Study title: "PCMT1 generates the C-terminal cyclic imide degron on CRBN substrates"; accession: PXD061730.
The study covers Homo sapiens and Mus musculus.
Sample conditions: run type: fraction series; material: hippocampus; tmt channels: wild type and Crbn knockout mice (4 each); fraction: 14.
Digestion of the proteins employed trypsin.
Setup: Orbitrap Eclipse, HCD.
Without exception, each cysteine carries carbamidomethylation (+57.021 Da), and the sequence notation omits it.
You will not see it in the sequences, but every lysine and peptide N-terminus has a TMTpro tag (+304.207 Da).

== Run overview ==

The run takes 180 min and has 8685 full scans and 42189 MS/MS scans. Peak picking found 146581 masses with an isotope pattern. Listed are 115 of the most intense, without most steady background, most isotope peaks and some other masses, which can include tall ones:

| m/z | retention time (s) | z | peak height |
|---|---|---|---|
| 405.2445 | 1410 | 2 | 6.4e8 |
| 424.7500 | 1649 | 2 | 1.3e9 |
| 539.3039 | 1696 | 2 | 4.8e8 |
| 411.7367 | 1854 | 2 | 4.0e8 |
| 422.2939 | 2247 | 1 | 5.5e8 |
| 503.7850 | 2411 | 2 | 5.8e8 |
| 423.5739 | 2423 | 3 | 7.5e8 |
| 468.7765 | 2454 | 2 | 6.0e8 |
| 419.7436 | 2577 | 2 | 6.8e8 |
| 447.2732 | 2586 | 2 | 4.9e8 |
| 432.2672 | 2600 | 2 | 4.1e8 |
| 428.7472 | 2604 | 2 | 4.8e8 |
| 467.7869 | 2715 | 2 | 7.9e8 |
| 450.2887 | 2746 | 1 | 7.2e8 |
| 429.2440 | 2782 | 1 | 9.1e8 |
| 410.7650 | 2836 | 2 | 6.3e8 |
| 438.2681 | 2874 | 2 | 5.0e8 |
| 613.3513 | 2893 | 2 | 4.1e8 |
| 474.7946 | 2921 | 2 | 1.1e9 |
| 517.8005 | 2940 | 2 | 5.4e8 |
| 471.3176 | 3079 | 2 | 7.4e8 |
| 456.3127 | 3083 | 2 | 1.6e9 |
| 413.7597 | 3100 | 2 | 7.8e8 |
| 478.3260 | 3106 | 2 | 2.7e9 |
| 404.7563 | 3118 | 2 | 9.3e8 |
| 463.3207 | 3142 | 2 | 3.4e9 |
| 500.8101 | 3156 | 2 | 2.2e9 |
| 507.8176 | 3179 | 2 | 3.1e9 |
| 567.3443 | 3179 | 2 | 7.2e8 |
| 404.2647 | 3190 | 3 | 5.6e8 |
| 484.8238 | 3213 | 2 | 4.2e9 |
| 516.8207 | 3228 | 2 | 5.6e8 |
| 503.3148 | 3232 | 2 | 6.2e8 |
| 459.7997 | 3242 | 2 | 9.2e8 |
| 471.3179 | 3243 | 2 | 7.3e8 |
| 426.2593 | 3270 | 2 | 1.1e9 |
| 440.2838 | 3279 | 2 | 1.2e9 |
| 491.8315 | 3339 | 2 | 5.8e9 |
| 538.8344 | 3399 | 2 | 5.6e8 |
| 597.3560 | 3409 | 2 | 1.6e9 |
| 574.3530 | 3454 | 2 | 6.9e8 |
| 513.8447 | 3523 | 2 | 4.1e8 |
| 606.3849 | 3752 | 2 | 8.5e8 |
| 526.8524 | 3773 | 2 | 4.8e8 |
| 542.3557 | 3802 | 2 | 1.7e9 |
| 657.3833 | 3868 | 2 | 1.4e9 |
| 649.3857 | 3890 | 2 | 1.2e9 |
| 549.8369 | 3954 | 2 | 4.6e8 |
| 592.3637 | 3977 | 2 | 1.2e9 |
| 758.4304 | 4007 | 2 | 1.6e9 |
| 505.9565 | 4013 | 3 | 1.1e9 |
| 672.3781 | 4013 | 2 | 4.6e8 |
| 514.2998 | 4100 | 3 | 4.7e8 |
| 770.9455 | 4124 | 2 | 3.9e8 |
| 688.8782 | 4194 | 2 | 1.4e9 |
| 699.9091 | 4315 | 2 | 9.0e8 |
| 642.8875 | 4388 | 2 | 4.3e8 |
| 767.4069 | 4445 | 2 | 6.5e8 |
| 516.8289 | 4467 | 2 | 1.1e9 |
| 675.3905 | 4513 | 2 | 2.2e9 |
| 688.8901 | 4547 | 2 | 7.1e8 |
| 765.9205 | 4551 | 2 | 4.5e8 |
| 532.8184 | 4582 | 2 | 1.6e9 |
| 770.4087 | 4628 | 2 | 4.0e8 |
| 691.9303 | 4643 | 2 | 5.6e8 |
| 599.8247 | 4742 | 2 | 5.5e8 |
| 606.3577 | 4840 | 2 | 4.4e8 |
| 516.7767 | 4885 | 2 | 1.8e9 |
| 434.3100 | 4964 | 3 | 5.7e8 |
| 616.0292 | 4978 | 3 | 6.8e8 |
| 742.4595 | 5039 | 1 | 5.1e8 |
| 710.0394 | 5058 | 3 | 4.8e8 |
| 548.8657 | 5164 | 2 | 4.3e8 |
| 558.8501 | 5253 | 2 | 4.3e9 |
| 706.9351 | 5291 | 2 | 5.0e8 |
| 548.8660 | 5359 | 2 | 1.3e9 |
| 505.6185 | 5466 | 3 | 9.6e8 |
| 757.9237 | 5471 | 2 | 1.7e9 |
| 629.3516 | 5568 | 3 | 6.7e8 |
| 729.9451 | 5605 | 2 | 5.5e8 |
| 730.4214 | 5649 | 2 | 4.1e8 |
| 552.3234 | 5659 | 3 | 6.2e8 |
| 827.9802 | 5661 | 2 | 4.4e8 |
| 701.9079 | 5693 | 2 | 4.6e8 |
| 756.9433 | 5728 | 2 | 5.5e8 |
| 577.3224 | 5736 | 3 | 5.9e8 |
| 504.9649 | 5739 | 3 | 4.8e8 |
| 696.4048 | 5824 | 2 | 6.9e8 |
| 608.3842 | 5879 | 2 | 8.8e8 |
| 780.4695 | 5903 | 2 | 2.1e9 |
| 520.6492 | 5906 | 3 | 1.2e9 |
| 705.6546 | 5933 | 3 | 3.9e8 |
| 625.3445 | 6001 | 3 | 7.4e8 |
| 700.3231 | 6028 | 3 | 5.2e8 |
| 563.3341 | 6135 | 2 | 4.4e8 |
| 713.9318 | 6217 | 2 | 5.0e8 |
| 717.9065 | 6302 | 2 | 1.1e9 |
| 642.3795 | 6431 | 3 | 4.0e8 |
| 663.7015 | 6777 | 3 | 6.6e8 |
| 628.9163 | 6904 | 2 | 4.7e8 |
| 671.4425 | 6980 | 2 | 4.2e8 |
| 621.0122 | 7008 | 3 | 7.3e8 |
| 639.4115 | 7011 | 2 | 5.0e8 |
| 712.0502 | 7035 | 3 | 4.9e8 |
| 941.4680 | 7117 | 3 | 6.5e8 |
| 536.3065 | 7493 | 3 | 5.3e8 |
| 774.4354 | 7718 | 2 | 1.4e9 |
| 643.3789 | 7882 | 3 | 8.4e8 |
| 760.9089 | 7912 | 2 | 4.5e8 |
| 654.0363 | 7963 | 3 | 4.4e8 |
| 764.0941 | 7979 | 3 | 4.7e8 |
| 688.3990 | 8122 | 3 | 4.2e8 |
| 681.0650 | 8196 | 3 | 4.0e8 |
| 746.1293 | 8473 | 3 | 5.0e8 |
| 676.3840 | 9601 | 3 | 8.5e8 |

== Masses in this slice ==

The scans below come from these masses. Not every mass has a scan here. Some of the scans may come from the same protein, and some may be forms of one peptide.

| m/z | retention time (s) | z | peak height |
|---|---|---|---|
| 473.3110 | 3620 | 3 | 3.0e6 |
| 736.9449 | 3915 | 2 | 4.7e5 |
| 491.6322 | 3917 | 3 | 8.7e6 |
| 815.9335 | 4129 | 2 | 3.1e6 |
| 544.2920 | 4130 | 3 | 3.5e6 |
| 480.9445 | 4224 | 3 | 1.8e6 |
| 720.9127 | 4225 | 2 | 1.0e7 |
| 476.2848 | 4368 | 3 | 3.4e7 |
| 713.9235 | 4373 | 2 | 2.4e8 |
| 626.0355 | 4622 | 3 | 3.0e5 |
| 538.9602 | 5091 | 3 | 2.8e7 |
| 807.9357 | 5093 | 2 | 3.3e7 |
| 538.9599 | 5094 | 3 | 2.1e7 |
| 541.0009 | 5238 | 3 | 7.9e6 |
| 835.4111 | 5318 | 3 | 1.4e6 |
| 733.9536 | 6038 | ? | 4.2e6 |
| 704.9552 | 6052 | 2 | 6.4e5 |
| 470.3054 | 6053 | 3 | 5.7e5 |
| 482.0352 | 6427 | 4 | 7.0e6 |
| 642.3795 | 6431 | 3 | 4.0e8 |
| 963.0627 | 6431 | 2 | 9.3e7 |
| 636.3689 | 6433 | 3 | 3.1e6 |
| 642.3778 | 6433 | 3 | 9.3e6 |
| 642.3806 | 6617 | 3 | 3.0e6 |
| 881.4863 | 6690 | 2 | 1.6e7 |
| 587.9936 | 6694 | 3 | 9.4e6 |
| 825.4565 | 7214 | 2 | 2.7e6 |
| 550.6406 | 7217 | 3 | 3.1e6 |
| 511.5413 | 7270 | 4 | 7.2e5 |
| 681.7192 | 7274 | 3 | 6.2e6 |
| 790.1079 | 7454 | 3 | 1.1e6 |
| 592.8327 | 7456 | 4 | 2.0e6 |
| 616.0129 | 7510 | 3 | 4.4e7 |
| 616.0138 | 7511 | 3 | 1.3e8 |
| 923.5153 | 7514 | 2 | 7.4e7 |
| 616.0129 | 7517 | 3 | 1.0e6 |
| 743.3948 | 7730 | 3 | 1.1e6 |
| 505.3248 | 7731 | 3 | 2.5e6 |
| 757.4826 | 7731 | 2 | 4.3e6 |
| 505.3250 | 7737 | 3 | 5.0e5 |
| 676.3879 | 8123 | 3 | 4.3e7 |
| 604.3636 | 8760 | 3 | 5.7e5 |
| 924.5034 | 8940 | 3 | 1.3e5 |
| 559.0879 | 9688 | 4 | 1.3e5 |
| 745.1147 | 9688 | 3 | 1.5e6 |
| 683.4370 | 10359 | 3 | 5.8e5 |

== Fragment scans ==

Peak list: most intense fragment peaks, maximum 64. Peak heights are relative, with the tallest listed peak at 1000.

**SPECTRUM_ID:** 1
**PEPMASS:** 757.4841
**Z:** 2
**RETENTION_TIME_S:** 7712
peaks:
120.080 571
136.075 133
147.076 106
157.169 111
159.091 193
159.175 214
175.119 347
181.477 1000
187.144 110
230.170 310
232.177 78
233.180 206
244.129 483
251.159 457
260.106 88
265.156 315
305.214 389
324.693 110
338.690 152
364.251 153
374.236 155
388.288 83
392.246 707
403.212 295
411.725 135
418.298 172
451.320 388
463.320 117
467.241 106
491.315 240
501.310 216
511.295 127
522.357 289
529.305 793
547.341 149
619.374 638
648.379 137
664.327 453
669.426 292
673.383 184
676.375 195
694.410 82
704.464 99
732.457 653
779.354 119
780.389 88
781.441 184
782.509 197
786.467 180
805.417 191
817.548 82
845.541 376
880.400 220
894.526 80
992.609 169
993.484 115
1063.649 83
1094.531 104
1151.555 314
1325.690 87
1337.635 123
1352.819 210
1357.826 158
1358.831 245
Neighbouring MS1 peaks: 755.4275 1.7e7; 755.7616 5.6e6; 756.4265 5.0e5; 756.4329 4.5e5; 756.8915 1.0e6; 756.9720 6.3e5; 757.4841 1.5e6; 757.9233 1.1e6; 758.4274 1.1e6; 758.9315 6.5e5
Labelled peaks:
y1 451.32
y2 522.36
y3 669.43
y4 782.51
b1 392.25
b2 491.32
b3 619.37
b4 732.46
b5 845.54
b6 992.61
b7 1063.65
a1 364.25
a2 463.32
a4 704.46
a5 817.55
F immonium 120.08
cleaved tag 305.21
Leading candidate: SVQLLFAK, probability 0.99
Protein: Intermembrane lipid transfer protein VPS13C (Vps13c, Q8BX70)

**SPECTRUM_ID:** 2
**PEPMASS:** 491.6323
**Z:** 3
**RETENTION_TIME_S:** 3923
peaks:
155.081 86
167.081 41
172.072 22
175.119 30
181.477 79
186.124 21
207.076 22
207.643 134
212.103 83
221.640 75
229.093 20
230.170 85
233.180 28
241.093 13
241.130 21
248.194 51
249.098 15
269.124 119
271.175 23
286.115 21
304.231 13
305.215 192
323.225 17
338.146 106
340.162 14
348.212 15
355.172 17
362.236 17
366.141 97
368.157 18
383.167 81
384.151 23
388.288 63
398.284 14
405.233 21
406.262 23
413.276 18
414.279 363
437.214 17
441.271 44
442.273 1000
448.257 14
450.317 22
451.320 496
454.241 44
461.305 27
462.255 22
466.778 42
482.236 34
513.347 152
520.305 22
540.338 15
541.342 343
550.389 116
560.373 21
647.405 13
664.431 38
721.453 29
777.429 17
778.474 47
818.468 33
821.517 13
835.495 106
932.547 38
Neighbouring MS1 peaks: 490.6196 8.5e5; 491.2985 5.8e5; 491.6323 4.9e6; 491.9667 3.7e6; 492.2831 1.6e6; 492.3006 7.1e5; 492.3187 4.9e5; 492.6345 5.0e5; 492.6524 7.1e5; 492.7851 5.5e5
Labelled peaks:
y1 451.32
y2 550.39
y3 664.43
y4 721.45
y5 778.47
y6 835.50
y7 932.55
y7^2 466.78
b1 442.27
b1^2 221.64
b2 541.34
b2^2 271.18
b4^2 348.21
b6^2 405.23
b7^2 462.26
y3-NH3 647.41
y6-NH3 818.47
a1 414.28
a2 513.35
PG internal 155.08
GN internal 172.07
PGG internal 212.10
GGN internal 229.09
PGGG internal 269.12
GGGN internal 286.12
PGGGN internal 383.17
PGGGNV internal 482.24
cleaved tag 305.22
Leading candidate: HVPGGGNVK, probability 0.99
Protein: Microtubule-associated protein 2 (Map2, P20357)

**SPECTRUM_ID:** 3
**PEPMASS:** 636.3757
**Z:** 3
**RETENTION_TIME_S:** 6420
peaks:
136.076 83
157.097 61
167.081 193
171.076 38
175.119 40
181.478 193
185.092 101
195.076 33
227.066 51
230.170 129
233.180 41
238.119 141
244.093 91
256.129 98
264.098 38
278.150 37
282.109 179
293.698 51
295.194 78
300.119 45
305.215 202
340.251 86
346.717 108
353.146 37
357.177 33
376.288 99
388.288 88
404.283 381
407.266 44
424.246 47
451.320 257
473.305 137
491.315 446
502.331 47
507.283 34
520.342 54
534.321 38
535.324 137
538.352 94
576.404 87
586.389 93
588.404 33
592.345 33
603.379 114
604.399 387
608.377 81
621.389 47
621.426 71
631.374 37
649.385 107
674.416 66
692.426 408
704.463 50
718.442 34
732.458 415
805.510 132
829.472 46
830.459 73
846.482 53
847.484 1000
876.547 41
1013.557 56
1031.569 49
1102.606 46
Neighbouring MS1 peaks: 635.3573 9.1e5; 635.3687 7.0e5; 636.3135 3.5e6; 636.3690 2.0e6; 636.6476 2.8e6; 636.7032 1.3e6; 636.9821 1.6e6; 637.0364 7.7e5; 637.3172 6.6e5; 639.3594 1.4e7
Labelled peaks:
y1 451.32
y2 538.35
y3 621.39
y4 692.43
y4^2 346.72
y5 805.51
y6 876.55
b1 404.28
b2 491.32
b3 604.40
b4 732.46
b5 847.48
b7 1031.57
b8 1102.61
y2-H2O 520.34
y3-H2O 603.38
y4-H2O 674.42
b2-H2O 473.31
b3-H2O 586.39
b5-H2O 829.47
b5-NH3 830.46
b7-H2O 1013.56
a1 376.29
a3 576.40
a4 704.46
PS-CO internal 157.10
PS-H2O internal 167.08
T[Dehydrated]S internal 171.08
PS internal 185.09
PSA-H2O internal 238.12
QD internal 244.09
PSA internal 256.13
DPS-H2O internal 282.11
DPS internal 300.12
LQD internal 357.18
cleaved tag 305.22
Leading candidate: VSLQDPSALAT[Dehydrated]SK, probability 0.45 / VSLQDPSALATS[Dehydrated]K, probability 0.45
These differ only in where the modification sits.
Protein: Microtubule-associated protein 2 (Map2, P20357)

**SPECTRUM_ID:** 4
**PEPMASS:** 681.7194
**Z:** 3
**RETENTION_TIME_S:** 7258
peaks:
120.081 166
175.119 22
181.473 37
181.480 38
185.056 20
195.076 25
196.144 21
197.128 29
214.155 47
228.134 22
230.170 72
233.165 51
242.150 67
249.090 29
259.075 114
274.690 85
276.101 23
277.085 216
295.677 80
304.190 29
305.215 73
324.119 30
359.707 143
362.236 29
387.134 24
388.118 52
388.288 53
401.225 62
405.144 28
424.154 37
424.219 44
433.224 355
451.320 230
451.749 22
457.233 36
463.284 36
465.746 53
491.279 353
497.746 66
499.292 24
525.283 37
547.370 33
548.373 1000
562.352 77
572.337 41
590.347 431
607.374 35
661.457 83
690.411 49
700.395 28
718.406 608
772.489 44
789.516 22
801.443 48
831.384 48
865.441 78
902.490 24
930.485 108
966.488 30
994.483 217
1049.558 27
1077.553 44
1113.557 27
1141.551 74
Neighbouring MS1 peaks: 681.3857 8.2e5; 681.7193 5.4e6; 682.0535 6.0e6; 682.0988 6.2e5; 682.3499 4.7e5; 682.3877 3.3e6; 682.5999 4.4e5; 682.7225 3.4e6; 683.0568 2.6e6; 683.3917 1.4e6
Labelled peaks:
y1 451.32
y2 548.37
y2^2 274.69
y3 661.46
y4 789.52
b1 362.24
b2 491.28
b3 590.35
b4 718.41
b5 865.44
b6 994.48
b7 1141.55
y4-NH3 772.49
b3-H2O 572.34
b4-H2O 700.40
b5-CH4SO 801.44
b6-CH4SO 930.49
b7-CH4SO 1077.55
a2 463.28
a3 562.35
a4 690.41
a6 966.49
a7 1113.56
IQ-CO internal 214.16
VQ internal 228.13
IQ internal 242.15
M[Oxidation]E-CO internal 249.09
M[Oxidation]E-H2O internal 259.08
QM[Oxidation] internal 276.10
M[Oxidation]E internal 277.09
QM[Oxidation]E-H2O internal 387.13
QM[Oxidation]E internal 405.14
M[Oxidation]EF internal 424.15
F immonium 120.08
cleaved tag 305.22
Leading candidate: GEVQM[Oxidation]EFIQLPK, probability 0.99
Protein: Microtubule-associated protein 2 (Map2, P20357)

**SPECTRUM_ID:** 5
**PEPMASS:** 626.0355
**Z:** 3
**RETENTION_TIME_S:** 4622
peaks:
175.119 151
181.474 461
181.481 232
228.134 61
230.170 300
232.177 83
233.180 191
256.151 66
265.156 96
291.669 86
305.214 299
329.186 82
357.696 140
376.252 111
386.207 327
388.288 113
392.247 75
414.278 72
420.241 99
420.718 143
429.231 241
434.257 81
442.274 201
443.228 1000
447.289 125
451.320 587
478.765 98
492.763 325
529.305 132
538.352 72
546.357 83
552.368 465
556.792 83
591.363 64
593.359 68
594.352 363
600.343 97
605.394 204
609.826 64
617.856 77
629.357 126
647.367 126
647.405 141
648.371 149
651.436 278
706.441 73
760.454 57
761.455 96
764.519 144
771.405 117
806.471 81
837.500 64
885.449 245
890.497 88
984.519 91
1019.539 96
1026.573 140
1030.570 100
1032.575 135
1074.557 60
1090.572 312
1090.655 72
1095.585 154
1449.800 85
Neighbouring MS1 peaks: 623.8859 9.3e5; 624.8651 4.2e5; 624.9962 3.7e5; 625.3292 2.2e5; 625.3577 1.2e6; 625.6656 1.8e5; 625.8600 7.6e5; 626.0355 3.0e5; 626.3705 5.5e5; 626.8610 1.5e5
Labelled peaks:
y1 451.32
y2 552.37
y3 651.44
y4 764.52
b1 442.27
b2 529.31
b2^2 265.16
b3 600.34
b4^2 329.19
b5^2 357.70
b6 771.41
b6^2 386.21
b7 885.45
b7^2 443.23
b8 984.52
b8^2 492.76
b9^2 556.79
b2-H2O^2 256.15
b3-H2O^2 291.67
a1 414.28
VQ internal 228.13
cleaved tag 305.21
Leading candidate: HSAGGGNVQIVTK, probability 0.99
Protein: a variant or close relative of Microtubule-associated protein 2 (Map2, P20357)

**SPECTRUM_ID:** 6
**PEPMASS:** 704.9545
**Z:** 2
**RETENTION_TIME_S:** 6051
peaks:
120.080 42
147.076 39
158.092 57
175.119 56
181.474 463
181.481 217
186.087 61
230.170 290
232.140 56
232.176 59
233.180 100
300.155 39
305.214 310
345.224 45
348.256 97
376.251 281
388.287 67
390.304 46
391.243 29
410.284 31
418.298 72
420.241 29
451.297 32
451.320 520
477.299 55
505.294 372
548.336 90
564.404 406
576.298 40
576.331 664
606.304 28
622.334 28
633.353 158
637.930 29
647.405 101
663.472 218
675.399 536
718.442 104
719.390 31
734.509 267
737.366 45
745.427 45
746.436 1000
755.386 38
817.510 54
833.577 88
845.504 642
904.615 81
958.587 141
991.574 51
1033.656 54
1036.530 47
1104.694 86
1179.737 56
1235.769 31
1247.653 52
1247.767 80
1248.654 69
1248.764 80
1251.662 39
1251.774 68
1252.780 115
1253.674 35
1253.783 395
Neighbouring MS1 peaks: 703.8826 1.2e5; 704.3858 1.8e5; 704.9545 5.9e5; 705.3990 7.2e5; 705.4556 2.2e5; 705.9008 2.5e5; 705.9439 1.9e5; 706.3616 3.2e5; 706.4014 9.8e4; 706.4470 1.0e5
Labelled peaks:
y1 451.32
y2 564.40
y3 663.47
y4 734.51
y5 833.58
y6 904.62
y7 1033.66
b1 376.25
b2 505.29
b3 576.33
b4 675.40
b5 746.44
b6 845.50
b7 958.59
a1 348.26
a2 477.30
a3 548.34
a4 647.41
a5 718.44
a6 817.51
EAV internal 300.16
cleaved tag 305.21
Leading candidate: AEAVAVLK, probability 0.99
Protein: Microtubule-associated protein 2 (Map2, P20357)

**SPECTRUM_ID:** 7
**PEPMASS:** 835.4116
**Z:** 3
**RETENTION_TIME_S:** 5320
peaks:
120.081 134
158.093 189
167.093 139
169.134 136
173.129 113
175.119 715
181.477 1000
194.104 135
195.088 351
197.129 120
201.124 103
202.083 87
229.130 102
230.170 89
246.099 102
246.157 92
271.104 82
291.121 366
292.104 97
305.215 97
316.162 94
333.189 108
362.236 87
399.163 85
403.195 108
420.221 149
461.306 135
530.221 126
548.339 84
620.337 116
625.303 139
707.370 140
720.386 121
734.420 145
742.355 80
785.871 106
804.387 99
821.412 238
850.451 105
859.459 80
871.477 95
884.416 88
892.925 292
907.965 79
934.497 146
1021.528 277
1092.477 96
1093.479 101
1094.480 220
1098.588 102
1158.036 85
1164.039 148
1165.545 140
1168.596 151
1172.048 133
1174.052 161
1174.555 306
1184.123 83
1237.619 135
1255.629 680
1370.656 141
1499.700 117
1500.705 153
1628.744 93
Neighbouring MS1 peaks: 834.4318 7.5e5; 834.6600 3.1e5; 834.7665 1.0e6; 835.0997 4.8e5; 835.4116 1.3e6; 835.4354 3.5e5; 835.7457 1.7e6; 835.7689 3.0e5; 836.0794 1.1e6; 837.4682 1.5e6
Labelled peaks:
y1 175.12
y2 246.16
y3 333.19
y4 420.22
y6 620.34
y7 707.37
y8 821.41
y9 934.50
y10 1021.53
y11 1168.60
y12 1255.63
y13 1370.66
y14 1499.70
y15 1628.74
y16^2 892.93
b1 362.24
b2 461.31
b3 548.34
b5 720.39
b9^2 625.30
b11^2 742.36
b12^2 785.87
y1-NH3 158.09
y2-NH3 229.13
y3-NH3 316.16
y4-NH3 403.20
y8-NH3 804.39
y12-H2O 1237.62
y16-NH3^2 884.42
b6-NH3 859.46
SL-CO internal 173.13
SL internal 201.12
NS internal 202.08
DREE internal 530.22
F immonium 120.08
cleaved tag 305.22
y14 iso1 1500.71
Leading candidate: GVSGDREEN[Deamidated]SFSLNSSISSAR, probability 0.99
Protein: Microtubule-associated protein 2 (Map2, P20357)

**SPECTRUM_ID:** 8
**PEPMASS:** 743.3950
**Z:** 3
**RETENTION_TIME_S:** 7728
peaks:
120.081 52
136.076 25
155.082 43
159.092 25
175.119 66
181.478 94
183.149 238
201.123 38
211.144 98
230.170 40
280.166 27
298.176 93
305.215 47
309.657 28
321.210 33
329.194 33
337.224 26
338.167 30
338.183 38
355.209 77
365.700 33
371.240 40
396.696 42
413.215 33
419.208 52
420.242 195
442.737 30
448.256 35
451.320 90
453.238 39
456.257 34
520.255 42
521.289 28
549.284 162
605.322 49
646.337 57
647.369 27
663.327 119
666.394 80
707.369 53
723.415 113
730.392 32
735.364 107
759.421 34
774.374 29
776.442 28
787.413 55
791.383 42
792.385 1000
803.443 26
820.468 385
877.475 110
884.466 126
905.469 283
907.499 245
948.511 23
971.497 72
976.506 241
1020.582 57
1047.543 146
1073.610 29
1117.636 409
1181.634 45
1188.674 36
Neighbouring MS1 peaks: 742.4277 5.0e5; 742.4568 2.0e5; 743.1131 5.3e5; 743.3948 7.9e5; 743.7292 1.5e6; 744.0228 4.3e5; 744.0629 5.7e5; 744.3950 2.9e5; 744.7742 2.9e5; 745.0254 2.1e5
Labelled peaks:
y1 175.12
y3 419.21
y4 520.26
y6 730.39
y6^2 365.70
y7 787.41
y8 884.47
y8^2 442.74
y9 971.50
y11 1181.63
b1 420.24
b2 549.28
b3 735.36
b4 792.39
b5 905.47
b6 976.51
b7 1047.54
y3-CH4SO 355.21
y4-CH4SO 456.26
y6-CH4SO 666.39
y7-CH4SO 723.42
y8-CH4SO 820.47
y9-CH4SO 907.50
y10-CH4SO 1020.58
y11-CH4SO 1117.64
y12-CH4SO 1188.67
b4-H2O 774.37
a2 521.29
a3 707.37
a5 877.48
a6 948.51
PG internal 155.08
PI-CO internal 183.15
IS internal 201.12
PI internal 211.14
PIS-H2O internal 280.17
PIS internal 298.18
W immonium 159.09
cleaved tag 305.22
Leading candidate: DEWGLAAPISPGPLTPM[Oxidation]R, probability 0.99
Protein: Microtubule-associated protein 2 (Map2, P20357)

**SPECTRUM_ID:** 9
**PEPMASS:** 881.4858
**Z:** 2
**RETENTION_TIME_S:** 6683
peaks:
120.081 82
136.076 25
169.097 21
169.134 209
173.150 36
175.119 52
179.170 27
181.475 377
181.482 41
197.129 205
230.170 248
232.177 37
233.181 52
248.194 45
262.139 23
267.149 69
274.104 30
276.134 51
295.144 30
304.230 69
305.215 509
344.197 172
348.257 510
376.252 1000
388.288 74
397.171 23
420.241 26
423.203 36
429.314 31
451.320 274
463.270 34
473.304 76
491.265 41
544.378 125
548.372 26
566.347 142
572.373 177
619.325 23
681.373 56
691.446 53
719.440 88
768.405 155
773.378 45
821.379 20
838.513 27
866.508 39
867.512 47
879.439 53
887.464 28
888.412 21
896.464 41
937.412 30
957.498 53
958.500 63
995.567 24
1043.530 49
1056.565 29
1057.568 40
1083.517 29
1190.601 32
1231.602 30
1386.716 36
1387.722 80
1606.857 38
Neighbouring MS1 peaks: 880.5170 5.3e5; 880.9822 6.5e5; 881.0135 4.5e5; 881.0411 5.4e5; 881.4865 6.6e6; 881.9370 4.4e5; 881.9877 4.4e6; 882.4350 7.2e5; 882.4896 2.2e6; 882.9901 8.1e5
Labelled peaks:
y1 451.32
y2 566.35
y3 681.37
y4 768.41
y5 896.46
y6 1043.53
y7 1190.60
y9 1386.72
b1 376.25
b2 473.30
b3 572.37
b4 719.44
b5 866.51
y5-NH3 879.44
a1 348.26
a3 544.38
a4 691.45
a5 838.51
PV-CO internal 169.13
PV internal 197.13
FF-CO internal 267.15
FQ internal 276.13
FF internal 295.14
PVF internal 344.20
FFQ internal 423.20
PVFF internal 491.27
PVFFQ internal 619.33
F immonium 120.08
cleaved tag 305.22
Leading candidate: APVFFQSDDK, probability 0.99
Protein: Microtubule-associated protein 2 (Map2, P20357)

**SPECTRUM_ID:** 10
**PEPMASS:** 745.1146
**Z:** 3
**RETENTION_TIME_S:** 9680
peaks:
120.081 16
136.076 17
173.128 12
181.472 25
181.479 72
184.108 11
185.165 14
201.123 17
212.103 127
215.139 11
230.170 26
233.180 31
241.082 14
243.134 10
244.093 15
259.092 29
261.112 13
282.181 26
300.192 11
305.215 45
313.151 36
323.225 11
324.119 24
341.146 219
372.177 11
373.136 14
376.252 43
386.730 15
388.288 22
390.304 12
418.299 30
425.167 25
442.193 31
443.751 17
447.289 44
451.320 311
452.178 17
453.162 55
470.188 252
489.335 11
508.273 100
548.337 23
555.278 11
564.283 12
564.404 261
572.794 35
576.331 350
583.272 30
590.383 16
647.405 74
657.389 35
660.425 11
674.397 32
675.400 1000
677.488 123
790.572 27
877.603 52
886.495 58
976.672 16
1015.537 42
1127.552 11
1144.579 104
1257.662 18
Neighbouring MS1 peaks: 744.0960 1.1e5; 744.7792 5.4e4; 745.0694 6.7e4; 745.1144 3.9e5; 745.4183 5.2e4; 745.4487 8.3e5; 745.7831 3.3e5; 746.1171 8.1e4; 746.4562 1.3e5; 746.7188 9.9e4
Labelled peaks:
y1 451.32
y2 564.40
y3 677.49
y4 790.57
y5 877.60
y6 976.67
b1 376.25
b2 447.29
b3 576.33
b4 675.40
b6 886.50
b7 1015.54
b8 1144.58
b9 1257.66
b4-H2O 657.39
b8-NH3 1127.55
a3 548.34
a4 647.41
SL-CO internal 173.13
PN-CO internal 184.11
SL internal 201.12
PN internal 212.10
EL-CO internal 215.14
EE-H2O internal 241.08
EL internal 243.13
NE internal 244.09
EE internal 259.09
LVS-H2O internal 282.18
LVS internal 300.19
PNE internal 341.15
EEL internal 372.18
NEE internal 373.14
PNEE internal 470.19
PNEEL internal 583.27
cleaved tag 305.22
Leading candidate: AAEVPNEELVSLLLK, probability 0.99
Protein: Intermembrane lipid transfer protein VPS13C (Vps13c, Q8BX70)

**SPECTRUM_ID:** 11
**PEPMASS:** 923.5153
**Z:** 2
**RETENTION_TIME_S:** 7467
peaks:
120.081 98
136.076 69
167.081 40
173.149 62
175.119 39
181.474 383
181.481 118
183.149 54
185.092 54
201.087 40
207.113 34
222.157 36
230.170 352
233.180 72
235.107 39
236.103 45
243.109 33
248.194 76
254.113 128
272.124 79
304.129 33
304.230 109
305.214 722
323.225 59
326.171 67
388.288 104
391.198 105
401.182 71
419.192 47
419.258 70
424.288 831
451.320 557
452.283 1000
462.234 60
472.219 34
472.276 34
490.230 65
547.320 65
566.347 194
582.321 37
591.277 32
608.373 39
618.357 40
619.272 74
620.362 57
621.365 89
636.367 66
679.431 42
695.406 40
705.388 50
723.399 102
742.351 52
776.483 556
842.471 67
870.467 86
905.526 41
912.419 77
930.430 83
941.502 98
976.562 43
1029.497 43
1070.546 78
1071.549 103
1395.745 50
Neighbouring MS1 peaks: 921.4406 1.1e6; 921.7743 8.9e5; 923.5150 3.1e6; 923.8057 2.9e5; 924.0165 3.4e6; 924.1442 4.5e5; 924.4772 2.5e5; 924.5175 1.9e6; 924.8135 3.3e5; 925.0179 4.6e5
Labelled peaks:
y1 451.32
y2 566.35
y3 679.43
y4 776.48
y5 905.53
y6 976.56
b1 452.28
b3 636.37
b4 723.40
b5 870.47
b6 941.50
b7 1070.55
b3-H2O 618.36
b4-H2O 705.39
a1 424.29
a3 608.37
a4 695.41
a5 842.47
PS-H2O internal 167.08
PS internal 185.09
AE internal 201.09
SF-CO internal 207.11
SF internal 235.11
PSS-H2O internal 254.11
PSS internal 272.12
PLD internal 326.17
PSSF internal 419.19
PSSFA internal 490.23
PSSFAE internal 619.27
F immonium 120.08
cleaved tag 305.21
b7 iso1 1071.55
Leading candidate: FPSSFAEPLDK, probability 0.99
Protein: Microtubule-associated protein 2 (Map2, P20357)

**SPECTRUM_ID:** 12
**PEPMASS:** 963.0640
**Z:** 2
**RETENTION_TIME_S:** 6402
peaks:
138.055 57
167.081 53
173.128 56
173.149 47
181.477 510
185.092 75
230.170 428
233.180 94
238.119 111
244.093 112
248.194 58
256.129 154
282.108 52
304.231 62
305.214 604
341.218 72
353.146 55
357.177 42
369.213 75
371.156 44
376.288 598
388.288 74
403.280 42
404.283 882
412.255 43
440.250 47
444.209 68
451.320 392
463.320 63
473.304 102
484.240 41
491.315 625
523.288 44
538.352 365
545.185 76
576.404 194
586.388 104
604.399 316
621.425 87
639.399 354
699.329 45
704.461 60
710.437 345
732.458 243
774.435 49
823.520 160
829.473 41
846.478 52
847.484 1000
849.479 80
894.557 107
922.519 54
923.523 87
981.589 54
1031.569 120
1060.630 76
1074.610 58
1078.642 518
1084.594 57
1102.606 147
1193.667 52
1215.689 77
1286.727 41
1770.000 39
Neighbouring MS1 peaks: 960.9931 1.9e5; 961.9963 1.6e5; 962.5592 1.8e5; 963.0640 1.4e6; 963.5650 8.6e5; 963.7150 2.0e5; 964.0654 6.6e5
Labelled peaks:
y1 451.32
y2 538.35
y3 639.40
y4 710.44
y5 823.52
y6 894.56
y7 981.59
y8 1078.64
y9 1193.67
b1 404.28
b2 491.32
b3 604.40
b4 732.46
b5 847.48
b7 1031.57
b8 1102.61
b9 1215.69
b10 1286.73
y8-H2O 1060.63
b2-H2O 473.30
b3-H2O 586.39
b5-H2O 829.47
b8-H2O 1084.59
a1 376.29
a2 463.32
a3 576.40
a4 704.46
a8 1074.61
PS-H2O internal 167.08
PS internal 185.09
PSA-H2O internal 238.12
QD internal 244.09
PSA internal 256.13
LQD internal 357.18
PSAL internal 369.21
DPSA internal 371.16
PSALA internal 440.25
SLQD internal 444.21
cleaved tag 305.21
Leading candidate: VSLQDPSALATSK, probability 0.99
Protein: Microtubule-associated protein 2 (Map2, P20357)

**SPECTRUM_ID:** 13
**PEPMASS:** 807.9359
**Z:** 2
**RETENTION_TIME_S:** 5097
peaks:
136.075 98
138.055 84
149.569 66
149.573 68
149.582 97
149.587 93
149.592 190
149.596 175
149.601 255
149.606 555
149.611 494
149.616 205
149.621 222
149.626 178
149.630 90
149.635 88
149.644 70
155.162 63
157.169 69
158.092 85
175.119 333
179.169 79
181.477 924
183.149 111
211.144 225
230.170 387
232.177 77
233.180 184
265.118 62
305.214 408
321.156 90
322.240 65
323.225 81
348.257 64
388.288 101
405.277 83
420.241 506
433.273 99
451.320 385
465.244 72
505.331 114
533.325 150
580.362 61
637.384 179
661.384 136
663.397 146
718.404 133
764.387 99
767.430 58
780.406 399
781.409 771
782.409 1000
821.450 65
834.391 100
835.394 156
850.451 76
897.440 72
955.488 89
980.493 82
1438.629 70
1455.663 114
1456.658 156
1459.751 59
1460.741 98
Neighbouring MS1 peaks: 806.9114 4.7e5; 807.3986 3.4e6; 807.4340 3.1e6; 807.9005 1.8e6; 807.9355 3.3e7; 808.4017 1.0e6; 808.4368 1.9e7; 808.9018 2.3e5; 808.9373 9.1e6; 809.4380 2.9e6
Labelled peaks:
y1 451.32
y2 580.36
y3 637.38
b1 420.24
b2 533.33
b3 661.38
b4 718.40
a2 505.33
cleaved tag 305.21
Leading candidate: DLQGMEGEK, probability 0.90
Protein: Microtubule-associated protein 2 (Map2, P20357)

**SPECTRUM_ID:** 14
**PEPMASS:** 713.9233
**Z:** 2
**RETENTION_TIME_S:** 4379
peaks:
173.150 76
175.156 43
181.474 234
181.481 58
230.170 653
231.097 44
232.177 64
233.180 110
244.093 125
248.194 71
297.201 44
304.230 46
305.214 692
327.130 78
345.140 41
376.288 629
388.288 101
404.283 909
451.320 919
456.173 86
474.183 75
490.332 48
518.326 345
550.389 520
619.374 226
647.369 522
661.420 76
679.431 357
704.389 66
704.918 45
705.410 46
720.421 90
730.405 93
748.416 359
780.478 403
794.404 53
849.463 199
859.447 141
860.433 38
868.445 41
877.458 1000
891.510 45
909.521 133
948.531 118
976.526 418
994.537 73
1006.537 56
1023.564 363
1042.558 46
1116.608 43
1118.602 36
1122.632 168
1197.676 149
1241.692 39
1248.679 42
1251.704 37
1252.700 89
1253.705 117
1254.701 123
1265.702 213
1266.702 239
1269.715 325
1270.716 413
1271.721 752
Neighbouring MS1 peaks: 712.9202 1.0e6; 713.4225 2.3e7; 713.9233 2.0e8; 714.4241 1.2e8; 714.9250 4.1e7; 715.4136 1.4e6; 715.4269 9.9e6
Labelled peaks:
y1 451.32
y2 550.39
y3 679.43
y4 780.48
y5 909.52
y6 1023.56
b1 404.28
b2 518.33
b3 647.37
b4 748.42
b5 877.46
b6 976.53
y3-H2O 661.42
y5-H2O 891.51
y6-NH3 1006.54
b4-H2O 730.41
b5-H2O 859.45
b5-NH3 860.43
a1 376.29
a2 490.33
a3 619.37
a4 720.42
a5 849.46
a6 948.53
p-H2O^2 704.92
p-NH3^2 705.41
ET internal 231.10
NE internal 244.09
NET-H2O internal 327.13
NET internal 345.14
NETE internal 474.18
cleaved tag 305.21
Leading candidate: VNETEVK, probability 0.99
Protein: Microtubule-associated protein 2 (Map2, P20357)

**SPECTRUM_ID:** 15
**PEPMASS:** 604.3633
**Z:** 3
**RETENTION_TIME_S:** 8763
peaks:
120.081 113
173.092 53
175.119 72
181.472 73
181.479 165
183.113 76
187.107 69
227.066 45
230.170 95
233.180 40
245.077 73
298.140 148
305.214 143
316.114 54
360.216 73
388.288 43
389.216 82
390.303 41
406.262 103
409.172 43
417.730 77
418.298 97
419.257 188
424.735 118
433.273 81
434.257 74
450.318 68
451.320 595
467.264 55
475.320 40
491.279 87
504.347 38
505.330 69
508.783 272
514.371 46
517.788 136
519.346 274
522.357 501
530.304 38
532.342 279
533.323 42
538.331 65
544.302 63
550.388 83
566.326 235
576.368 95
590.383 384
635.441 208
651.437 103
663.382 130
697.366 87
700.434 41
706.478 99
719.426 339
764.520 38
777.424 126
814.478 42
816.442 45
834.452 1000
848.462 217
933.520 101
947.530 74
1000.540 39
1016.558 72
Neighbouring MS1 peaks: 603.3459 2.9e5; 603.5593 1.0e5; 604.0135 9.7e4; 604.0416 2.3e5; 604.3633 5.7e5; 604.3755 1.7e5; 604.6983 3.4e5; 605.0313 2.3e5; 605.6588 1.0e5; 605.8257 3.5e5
Labelled peaks:
y1 451.32
y2 522.36
y3 635.44
y4 706.48
b1 406.26
b2 519.35
b3 590.38
b4 719.43
b5 834.45
b6 933.52
y2-H2O 504.35
y2-NH3 505.33
b5-H2O 816.44
b7-H2O 1016.56
TA internal 173.09
ED-H2O internal 227.07
ED internal 245.08
AED internal 316.11
cleaved tag 305.21
Leading candidate: TLAEDVTAALAK, probability 0.99
Protein: Microtubule-associated protein 2 (Map2, P20357)

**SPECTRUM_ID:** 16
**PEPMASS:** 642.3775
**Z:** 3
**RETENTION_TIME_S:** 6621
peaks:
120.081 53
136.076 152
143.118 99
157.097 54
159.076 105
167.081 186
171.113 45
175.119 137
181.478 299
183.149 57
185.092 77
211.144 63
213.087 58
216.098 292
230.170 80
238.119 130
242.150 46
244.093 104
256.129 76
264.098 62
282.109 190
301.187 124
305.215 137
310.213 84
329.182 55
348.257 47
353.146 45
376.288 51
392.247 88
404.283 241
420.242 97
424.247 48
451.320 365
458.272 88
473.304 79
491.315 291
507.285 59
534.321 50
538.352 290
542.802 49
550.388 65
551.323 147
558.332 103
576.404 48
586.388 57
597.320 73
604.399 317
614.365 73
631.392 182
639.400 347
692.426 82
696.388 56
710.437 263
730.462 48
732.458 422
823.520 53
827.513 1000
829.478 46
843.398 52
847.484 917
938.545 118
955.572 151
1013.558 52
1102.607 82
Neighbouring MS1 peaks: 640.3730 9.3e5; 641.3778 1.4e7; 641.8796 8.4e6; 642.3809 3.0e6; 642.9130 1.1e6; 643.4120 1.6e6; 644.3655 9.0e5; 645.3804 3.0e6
Same neutral mass as scan 12, at another charge, but 4 min later. Recurring here: that scan's b4, b5, b8, y1, y2, y3, y4 and y5.
Labelled peaks:
y1 451.32
y2 538.35
y3 639.40
y4 710.44
y5 823.52
b1 404.28
b2 491.32
b3 604.40
b4 732.46
b5 847.48
b8 1102.61
y4-H2O 692.43
b2-H2O 473.30
b3-H2O 586.39
b5-H2O 829.48
b7-H2O 1013.56
a1 376.29
a3 576.40
PS-CO internal 157.10
SA internal 159.08
PS-H2O internal 167.08
PS internal 185.09
DP internal 213.09
QD-CO internal 216.10
PSA-H2O internal 238.12
LQ internal 242.15
QD internal 244.09
PSA internal 256.13
SLQ internal 329.18
cleaved tag 305.22
Leading candidate: VSLQDPSALATSK, probability 0.99
Protein: Microtubule-associated protein 2 (Map2, P20357)

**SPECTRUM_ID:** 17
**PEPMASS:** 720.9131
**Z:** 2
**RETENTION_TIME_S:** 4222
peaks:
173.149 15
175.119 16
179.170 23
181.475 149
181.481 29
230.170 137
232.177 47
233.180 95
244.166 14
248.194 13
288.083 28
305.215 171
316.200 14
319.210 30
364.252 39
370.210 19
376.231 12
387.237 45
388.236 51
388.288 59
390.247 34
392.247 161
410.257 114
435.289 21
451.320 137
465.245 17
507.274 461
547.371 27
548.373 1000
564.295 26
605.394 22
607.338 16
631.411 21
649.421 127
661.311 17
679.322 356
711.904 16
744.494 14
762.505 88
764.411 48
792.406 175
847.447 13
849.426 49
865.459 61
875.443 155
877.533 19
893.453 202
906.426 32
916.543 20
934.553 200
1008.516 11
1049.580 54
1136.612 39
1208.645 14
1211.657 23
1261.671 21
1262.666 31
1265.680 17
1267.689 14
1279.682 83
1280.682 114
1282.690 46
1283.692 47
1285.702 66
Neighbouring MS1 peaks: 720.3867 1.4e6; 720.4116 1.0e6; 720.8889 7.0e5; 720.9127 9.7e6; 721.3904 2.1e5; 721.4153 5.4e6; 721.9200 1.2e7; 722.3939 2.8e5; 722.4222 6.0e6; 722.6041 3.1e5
Labelled peaks:
y1 451.32
y2 548.37
y3 649.42
y4 762.51
y5 877.53
y6 934.55
y7 1049.58
b1 392.25
b2 507.27
b3 564.30
b4 679.32
b5 792.41
b6 893.45
y3-H2O 631.41
y4-H2O 744.49
y6-H2O 916.54
b4-H2O 661.31
b6-H2O 875.44
a1 364.25
a5 764.41
a6 865.46
p-H2O^2 711.90
N[Deamidated]GD internal 288.08
cleaved tag 305.22
Leading candidate: SN[Deamidated]GDLTPK, probability 0.99
Protein: MARCKS-related protein (Marcksl1, P28667)

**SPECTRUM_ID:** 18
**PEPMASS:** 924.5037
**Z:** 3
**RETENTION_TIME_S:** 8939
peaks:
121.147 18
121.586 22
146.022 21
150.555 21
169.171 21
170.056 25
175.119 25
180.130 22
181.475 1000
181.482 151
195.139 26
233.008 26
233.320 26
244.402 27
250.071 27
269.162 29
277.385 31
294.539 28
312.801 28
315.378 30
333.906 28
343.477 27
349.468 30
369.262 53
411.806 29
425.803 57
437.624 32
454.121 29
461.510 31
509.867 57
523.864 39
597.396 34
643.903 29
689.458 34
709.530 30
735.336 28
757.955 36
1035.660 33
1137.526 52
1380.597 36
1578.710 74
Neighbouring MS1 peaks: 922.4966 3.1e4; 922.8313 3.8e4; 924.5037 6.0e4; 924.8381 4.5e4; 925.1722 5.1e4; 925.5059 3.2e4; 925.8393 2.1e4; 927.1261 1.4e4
Labelled peaks:
y1 175.12
y9 1137.53
y11 1380.60
y13 1578.71
b1^2 369.26
b2^2 425.80
b4^2 523.86
b5^2 597.40
Leading candidate: KLPVFPTQDEEVMMLTER, probability 0.90
Protein: Probable ATP-dependent RNA helicase DDX47 (Ddx47, Q9CWX9)

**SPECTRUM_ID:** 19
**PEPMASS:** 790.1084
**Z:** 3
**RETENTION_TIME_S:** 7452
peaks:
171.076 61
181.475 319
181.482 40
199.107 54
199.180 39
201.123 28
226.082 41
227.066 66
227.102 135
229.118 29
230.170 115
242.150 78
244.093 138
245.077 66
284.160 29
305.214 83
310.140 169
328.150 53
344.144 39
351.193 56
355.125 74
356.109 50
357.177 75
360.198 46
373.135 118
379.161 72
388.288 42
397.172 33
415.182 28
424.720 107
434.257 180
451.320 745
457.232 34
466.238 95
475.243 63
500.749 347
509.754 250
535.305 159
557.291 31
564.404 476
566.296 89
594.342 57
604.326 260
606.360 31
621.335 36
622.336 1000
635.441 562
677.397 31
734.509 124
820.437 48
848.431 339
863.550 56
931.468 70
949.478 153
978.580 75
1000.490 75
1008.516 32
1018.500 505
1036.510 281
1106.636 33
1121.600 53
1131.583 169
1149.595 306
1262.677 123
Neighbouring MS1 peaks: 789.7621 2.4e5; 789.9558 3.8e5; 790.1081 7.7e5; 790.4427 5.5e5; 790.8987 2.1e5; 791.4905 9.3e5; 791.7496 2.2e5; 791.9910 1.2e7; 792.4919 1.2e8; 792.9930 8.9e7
Labelled peaks:
y1 451.32
y2 564.40
y3 635.44
y4 734.51
y5 863.55
y6 978.58
y7 1106.64
b1 434.26
b2 535.31
b3 622.34
b5 848.43
b6 949.48
b7 1036.51
b8 1149.60
b9 1262.68
b3-H2O 604.33
b6-H2O 931.47
b7-H2O 1018.50
b8-H2O 1131.58
a3 594.34
a5 820.44
a7 1008.52
a8 1121.60
PE-CO internal 199.11
SL internal 201.12
DE-H2O internal 227.07
PE internal 227.10
EV internal 229.12
IQ internal 242.15
QD internal 244.09
DE internal 245.08
PET-H2O internal 310.14
PET internal 328.15
DEV internal 344.14
QDE-H2O internal 355.13
IQD internal 357.18
QDE internal 373.14
TSPE internal 415.18
cleaved tag 305.21
Leading candidate: ETSPETSLIQDEVALK, probability 0.99
Protein: Microtubule-associated protein 2 (Map2, P20357)

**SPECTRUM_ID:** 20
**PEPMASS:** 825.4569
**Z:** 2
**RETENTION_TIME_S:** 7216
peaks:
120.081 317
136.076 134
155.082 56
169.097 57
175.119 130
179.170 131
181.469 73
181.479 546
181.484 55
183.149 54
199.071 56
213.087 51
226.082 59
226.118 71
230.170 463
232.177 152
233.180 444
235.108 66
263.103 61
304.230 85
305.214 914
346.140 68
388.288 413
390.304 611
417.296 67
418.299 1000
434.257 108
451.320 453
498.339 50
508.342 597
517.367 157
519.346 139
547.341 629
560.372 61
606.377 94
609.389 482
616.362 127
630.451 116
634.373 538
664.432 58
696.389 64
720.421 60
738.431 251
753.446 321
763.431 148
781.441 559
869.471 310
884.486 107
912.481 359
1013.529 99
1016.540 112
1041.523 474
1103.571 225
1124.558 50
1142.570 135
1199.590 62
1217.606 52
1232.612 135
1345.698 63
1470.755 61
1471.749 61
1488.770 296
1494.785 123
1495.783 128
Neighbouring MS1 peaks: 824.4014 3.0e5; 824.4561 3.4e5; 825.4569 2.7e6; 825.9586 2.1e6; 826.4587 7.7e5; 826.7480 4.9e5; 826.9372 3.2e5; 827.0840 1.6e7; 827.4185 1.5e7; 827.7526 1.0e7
Labelled peaks:
y1 451.32
y2 508.34
y3 609.39
y4 738.43
y5 869.47
y6 1016.54
y7 1103.57
y8 1232.61
b1 418.30
b2 547.34
b3 634.37
b4 781.44
b5 912.48
b6 1041.52
b7 1142.57
b8 1199.59
y4-H2O 720.42
b3-H2O 616.36
b4-H2O 763.43
b7-H2O 1124.56
a1 390.30
a2 519.35
a3 606.38
a4 753.45
a5 884.49
a6 1013.53
SF internal 235.11
F immonium 120.08
cleaved tag 305.21
Leading candidate: LESFMETGK, probability 0.99
Protein: Interferon-inducible double-stranded RNA-dependent protein kinase activator A (Prkra, Q9WTX2)

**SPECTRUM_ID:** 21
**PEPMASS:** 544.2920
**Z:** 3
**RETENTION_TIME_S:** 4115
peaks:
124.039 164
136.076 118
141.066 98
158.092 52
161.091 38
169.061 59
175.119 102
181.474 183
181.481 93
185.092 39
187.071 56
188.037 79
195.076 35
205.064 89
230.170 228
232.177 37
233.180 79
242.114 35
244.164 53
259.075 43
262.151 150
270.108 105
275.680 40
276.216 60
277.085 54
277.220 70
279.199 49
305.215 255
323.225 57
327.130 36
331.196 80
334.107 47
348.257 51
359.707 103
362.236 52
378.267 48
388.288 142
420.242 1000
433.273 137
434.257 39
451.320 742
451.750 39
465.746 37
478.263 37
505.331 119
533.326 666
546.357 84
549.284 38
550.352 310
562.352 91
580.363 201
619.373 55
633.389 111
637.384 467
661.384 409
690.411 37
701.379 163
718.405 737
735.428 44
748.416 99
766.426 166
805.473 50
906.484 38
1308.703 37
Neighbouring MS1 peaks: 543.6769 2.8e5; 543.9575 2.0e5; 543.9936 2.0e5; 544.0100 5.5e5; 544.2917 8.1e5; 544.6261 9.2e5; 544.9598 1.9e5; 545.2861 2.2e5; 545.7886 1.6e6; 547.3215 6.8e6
Relative to scan 13, the neutral mass is about 16.00 Da heavier. The peaks in common include scan 13's b1, b2, b3, b4, y1, y2 and y3.
Labelled peaks:
y1 451.32
y2 580.36
y3 637.38
y4 766.43
b1 420.24
b2 533.33
b3 661.38
b4 718.41
y2-H2O 562.35
y3-H2O 619.37
y4-H2O 748.42
y6-CH4SO 906.48
b4-NH3 701.38
a2 505.33
a3 633.39
a4 690.41
EG-H2O internal 169.06
EG internal 187.07
GM[Oxidation] internal 205.06
M[Oxidation]E-H2O internal 259.08
M[Oxidation]E internal 277.09
GM[Oxidation]E internal 334.11
cleaved tag 305.22
Leading candidate: DLQGM[Oxidation]EGEK, probability 0.99
Protein: Microtubule-associated protein 2 (Map2, P20357)

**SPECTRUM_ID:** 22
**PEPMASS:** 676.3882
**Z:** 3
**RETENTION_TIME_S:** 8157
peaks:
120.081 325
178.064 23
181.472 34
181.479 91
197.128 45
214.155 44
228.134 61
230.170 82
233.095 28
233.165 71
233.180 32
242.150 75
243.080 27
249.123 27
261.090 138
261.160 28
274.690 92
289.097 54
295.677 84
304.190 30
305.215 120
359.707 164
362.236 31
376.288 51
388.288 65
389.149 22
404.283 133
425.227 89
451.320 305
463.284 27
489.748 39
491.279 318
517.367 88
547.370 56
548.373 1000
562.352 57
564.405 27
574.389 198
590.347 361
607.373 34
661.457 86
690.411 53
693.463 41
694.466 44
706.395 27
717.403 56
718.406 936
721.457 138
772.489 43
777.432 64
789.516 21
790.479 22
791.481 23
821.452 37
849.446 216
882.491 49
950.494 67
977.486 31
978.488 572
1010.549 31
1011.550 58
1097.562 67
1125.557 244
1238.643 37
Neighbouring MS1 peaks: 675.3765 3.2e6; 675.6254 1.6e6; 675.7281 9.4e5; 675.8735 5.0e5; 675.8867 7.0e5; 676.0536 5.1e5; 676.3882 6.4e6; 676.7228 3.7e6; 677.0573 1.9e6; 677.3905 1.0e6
Relative to scan 4, this peptide measures about 15.99 Da lighter. Shared peaks include scan 4's b2, b3, b4, y1, y2, y2^2, y3 and y4. Shifted by that mass: scan 4's b5 to 849.45, b6 to 978.49, b7 to 1125.56.
Labelled peaks:
y1 451.32
y2 548.37
y2^2 274.69
y3 661.46
y4 789.52
b1 362.24
b2 491.28
b3 590.35
b4 718.41
b5 849.45
b6 978.49
b7 1125.56
b8 1238.64
y4-NH3 772.49
a2 463.28
a3 562.35
a4 690.41
a5 821.45
a6 950.49
a7 1097.56
IQ-CO internal 214.16
VQ internal 228.13
ME-CO internal 233.10
FI-CO internal 233.17
IQ internal 242.15
ME-H2O internal 243.08
ME internal 261.09
FI internal 261.16
QME internal 389.15
F immonium 120.08
cleaved tag 305.22
Leading candidate: GEVQMEFIQLPK, probability 0.99
Protein: Microtubule-associated protein 2 (Map2, P20357)

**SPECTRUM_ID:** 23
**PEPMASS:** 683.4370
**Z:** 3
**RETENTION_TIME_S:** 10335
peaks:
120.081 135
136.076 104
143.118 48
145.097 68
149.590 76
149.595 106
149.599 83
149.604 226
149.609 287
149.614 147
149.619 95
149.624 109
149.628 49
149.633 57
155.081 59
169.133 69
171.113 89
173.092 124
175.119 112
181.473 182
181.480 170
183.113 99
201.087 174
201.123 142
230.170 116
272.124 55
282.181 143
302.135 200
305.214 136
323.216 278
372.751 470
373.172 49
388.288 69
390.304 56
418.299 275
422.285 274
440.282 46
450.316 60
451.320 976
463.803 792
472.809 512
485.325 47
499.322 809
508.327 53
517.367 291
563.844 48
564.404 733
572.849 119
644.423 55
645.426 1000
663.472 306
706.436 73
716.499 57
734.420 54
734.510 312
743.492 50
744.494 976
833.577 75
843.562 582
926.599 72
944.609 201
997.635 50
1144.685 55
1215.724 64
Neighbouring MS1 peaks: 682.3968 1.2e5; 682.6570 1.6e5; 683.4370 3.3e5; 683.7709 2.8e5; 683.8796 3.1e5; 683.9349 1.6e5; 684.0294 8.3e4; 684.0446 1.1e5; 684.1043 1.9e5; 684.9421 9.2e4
Against scan 6, the neutral mass is about 639.39 Da heavier. Shared peaks include that scan's y1, y2, y3, y4 and y5. Moved by the same mass: that scan's b2 to 1144.69 (b8 here), b3 to 1215.72 (b9 here).
Labelled peaks:
y1 451.32
y2 564.40
y3 663.47
y4 734.51
y5 833.58
b1 418.30
b2 517.37
b3 645.43
b4 744.49
b5 843.56
b6 944.61
b8 1144.69
b9 1215.72
y4-H2O 716.50
y7-H2O^2 508.33
b6-H2O 926.60
b7-H2O 997.64
a1 390.30
AV-CO internal 143.12
TA-CO internal 145.10
TA-H2O internal 155.08
AV internal 171.11
TA internal 173.09
VT-H2O internal 183.11
AE internal 201.09
VT internal 201.12
AEA internal 272.12
TAE internal 302.14
TAEA internal 373.17
cleaved tag 305.21
Leading candidate: IVQVVTAEAVAVLK, probability 0.99
Protein: Microtubule-associated protein 2 (Map2, P20357)

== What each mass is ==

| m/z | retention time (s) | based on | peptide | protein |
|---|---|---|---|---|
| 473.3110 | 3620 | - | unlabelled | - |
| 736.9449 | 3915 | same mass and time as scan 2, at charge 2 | HVPGGGNVK | Map2 |
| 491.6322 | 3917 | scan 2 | HVPGGGNVK | Map2 |
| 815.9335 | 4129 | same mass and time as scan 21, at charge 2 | DLQGM[Oxidation]EGEK | Map2 |
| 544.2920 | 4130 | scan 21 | DLQGM[Oxidation]EGEK | Map2 |
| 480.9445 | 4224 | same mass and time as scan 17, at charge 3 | SN[Deamidated]GDLTPK | Marcksl1 |
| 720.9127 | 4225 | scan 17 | SN[Deamidated]GDLTPK | Marcksl1 |
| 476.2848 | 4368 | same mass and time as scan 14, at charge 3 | VNETEVK | Map2 |
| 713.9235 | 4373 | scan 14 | VNETEVK | Map2 |
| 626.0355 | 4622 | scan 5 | HSAGGGNVQIVTK | a variant or close relative of Map2 |
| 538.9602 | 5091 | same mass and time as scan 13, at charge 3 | DLQGMEGEK | Map2 |
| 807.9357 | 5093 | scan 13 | DLQGMEGEK | Map2 |
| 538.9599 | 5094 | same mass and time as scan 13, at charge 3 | DLQGMEGEK | Map2 |
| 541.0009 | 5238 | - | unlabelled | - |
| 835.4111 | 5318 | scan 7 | GVSGDREEN[Deamidated]SFSLNSSISSAR | Map2 |
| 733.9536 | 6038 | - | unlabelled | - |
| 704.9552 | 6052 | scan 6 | AEAVAVLK | Map2 |
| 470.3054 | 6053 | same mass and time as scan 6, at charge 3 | AEAVAVLK | Map2 |
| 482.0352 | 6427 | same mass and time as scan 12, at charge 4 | VSLQDPSALATSK | Map2 |
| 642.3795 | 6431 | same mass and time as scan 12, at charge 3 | VSLQDPSALATSK | Map2 |
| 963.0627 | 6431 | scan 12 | VSLQDPSALATSK | Map2 |
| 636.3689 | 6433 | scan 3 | VSLQDPSALAT[Dehydrated]SK (site uncertain) | Map2 |
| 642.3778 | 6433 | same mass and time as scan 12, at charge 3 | VSLQDPSALATSK | Map2 |
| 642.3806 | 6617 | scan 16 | VSLQDPSALATSK | Map2 |
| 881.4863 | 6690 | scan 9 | APVFFQSDDK | Map2 |
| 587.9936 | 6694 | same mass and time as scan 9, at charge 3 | APVFFQSDDK | Map2 |
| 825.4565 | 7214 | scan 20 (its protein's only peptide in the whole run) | LESFMETGK | Prkra (rests on one peptide) |
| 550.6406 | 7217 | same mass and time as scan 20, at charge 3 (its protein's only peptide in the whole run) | LESFMETGK | Prkra (rests on one peptide) |
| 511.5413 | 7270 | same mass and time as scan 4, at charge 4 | GEVQM[Oxidation]EFIQLPK | Map2 |
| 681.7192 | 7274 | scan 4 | GEVQM[Oxidation]EFIQLPK | Map2 |
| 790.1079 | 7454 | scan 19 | ETSPETSLIQDEVALK | Map2 |
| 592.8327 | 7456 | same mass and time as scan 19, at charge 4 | ETSPETSLIQDEVALK | Map2 |
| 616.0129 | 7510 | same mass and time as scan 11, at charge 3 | FPSSFAEPLDK | Map2 |
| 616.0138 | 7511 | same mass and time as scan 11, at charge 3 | FPSSFAEPLDK | Map2 |
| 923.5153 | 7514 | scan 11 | FPSSFAEPLDK | Map2 |
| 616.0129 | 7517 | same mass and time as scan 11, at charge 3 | FPSSFAEPLDK | Map2 |
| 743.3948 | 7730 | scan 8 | DEWGLAAPISPGPLTPM[Oxidation]R | Map2 |
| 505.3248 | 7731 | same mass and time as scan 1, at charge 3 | SVQLLFAK | Vps13c |
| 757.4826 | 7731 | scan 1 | SVQLLFAK | Vps13c |
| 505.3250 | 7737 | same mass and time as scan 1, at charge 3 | SVQLLFAK | Vps13c |
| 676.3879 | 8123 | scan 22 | GEVQMEFIQLPK | Map2 |
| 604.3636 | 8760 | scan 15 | TLAEDVTAALAK | Map2 |
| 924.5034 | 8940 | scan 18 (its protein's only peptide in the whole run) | KLPVFPTQDEEVMMLTER | Ddx47 (rests on one peptide) |
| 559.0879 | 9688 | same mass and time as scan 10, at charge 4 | AAEVPNEELVSLLLK | Vps13c |
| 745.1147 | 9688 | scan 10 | AAEVPNEELVSLLLK | Vps13c |
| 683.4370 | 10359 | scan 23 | IVQVVTAEAVAVLK | Map2 |

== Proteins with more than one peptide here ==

- Scans 1 and 10: 2 peptides of Intermembrane lipid transfer protein VPS13C (Vps13c, Q8BX70). These scans cover residues 754-761 and 899-913 of its 3748 residues.
- Scans 2, 3, 4, 5, 6, 7, 8, 9, 11, 12, 13, 14, 15, 16, 19, 21, 22 and 23: 14 peptides of Microtubule-associated protein 2 (Map2, P20357) or of its close relatives.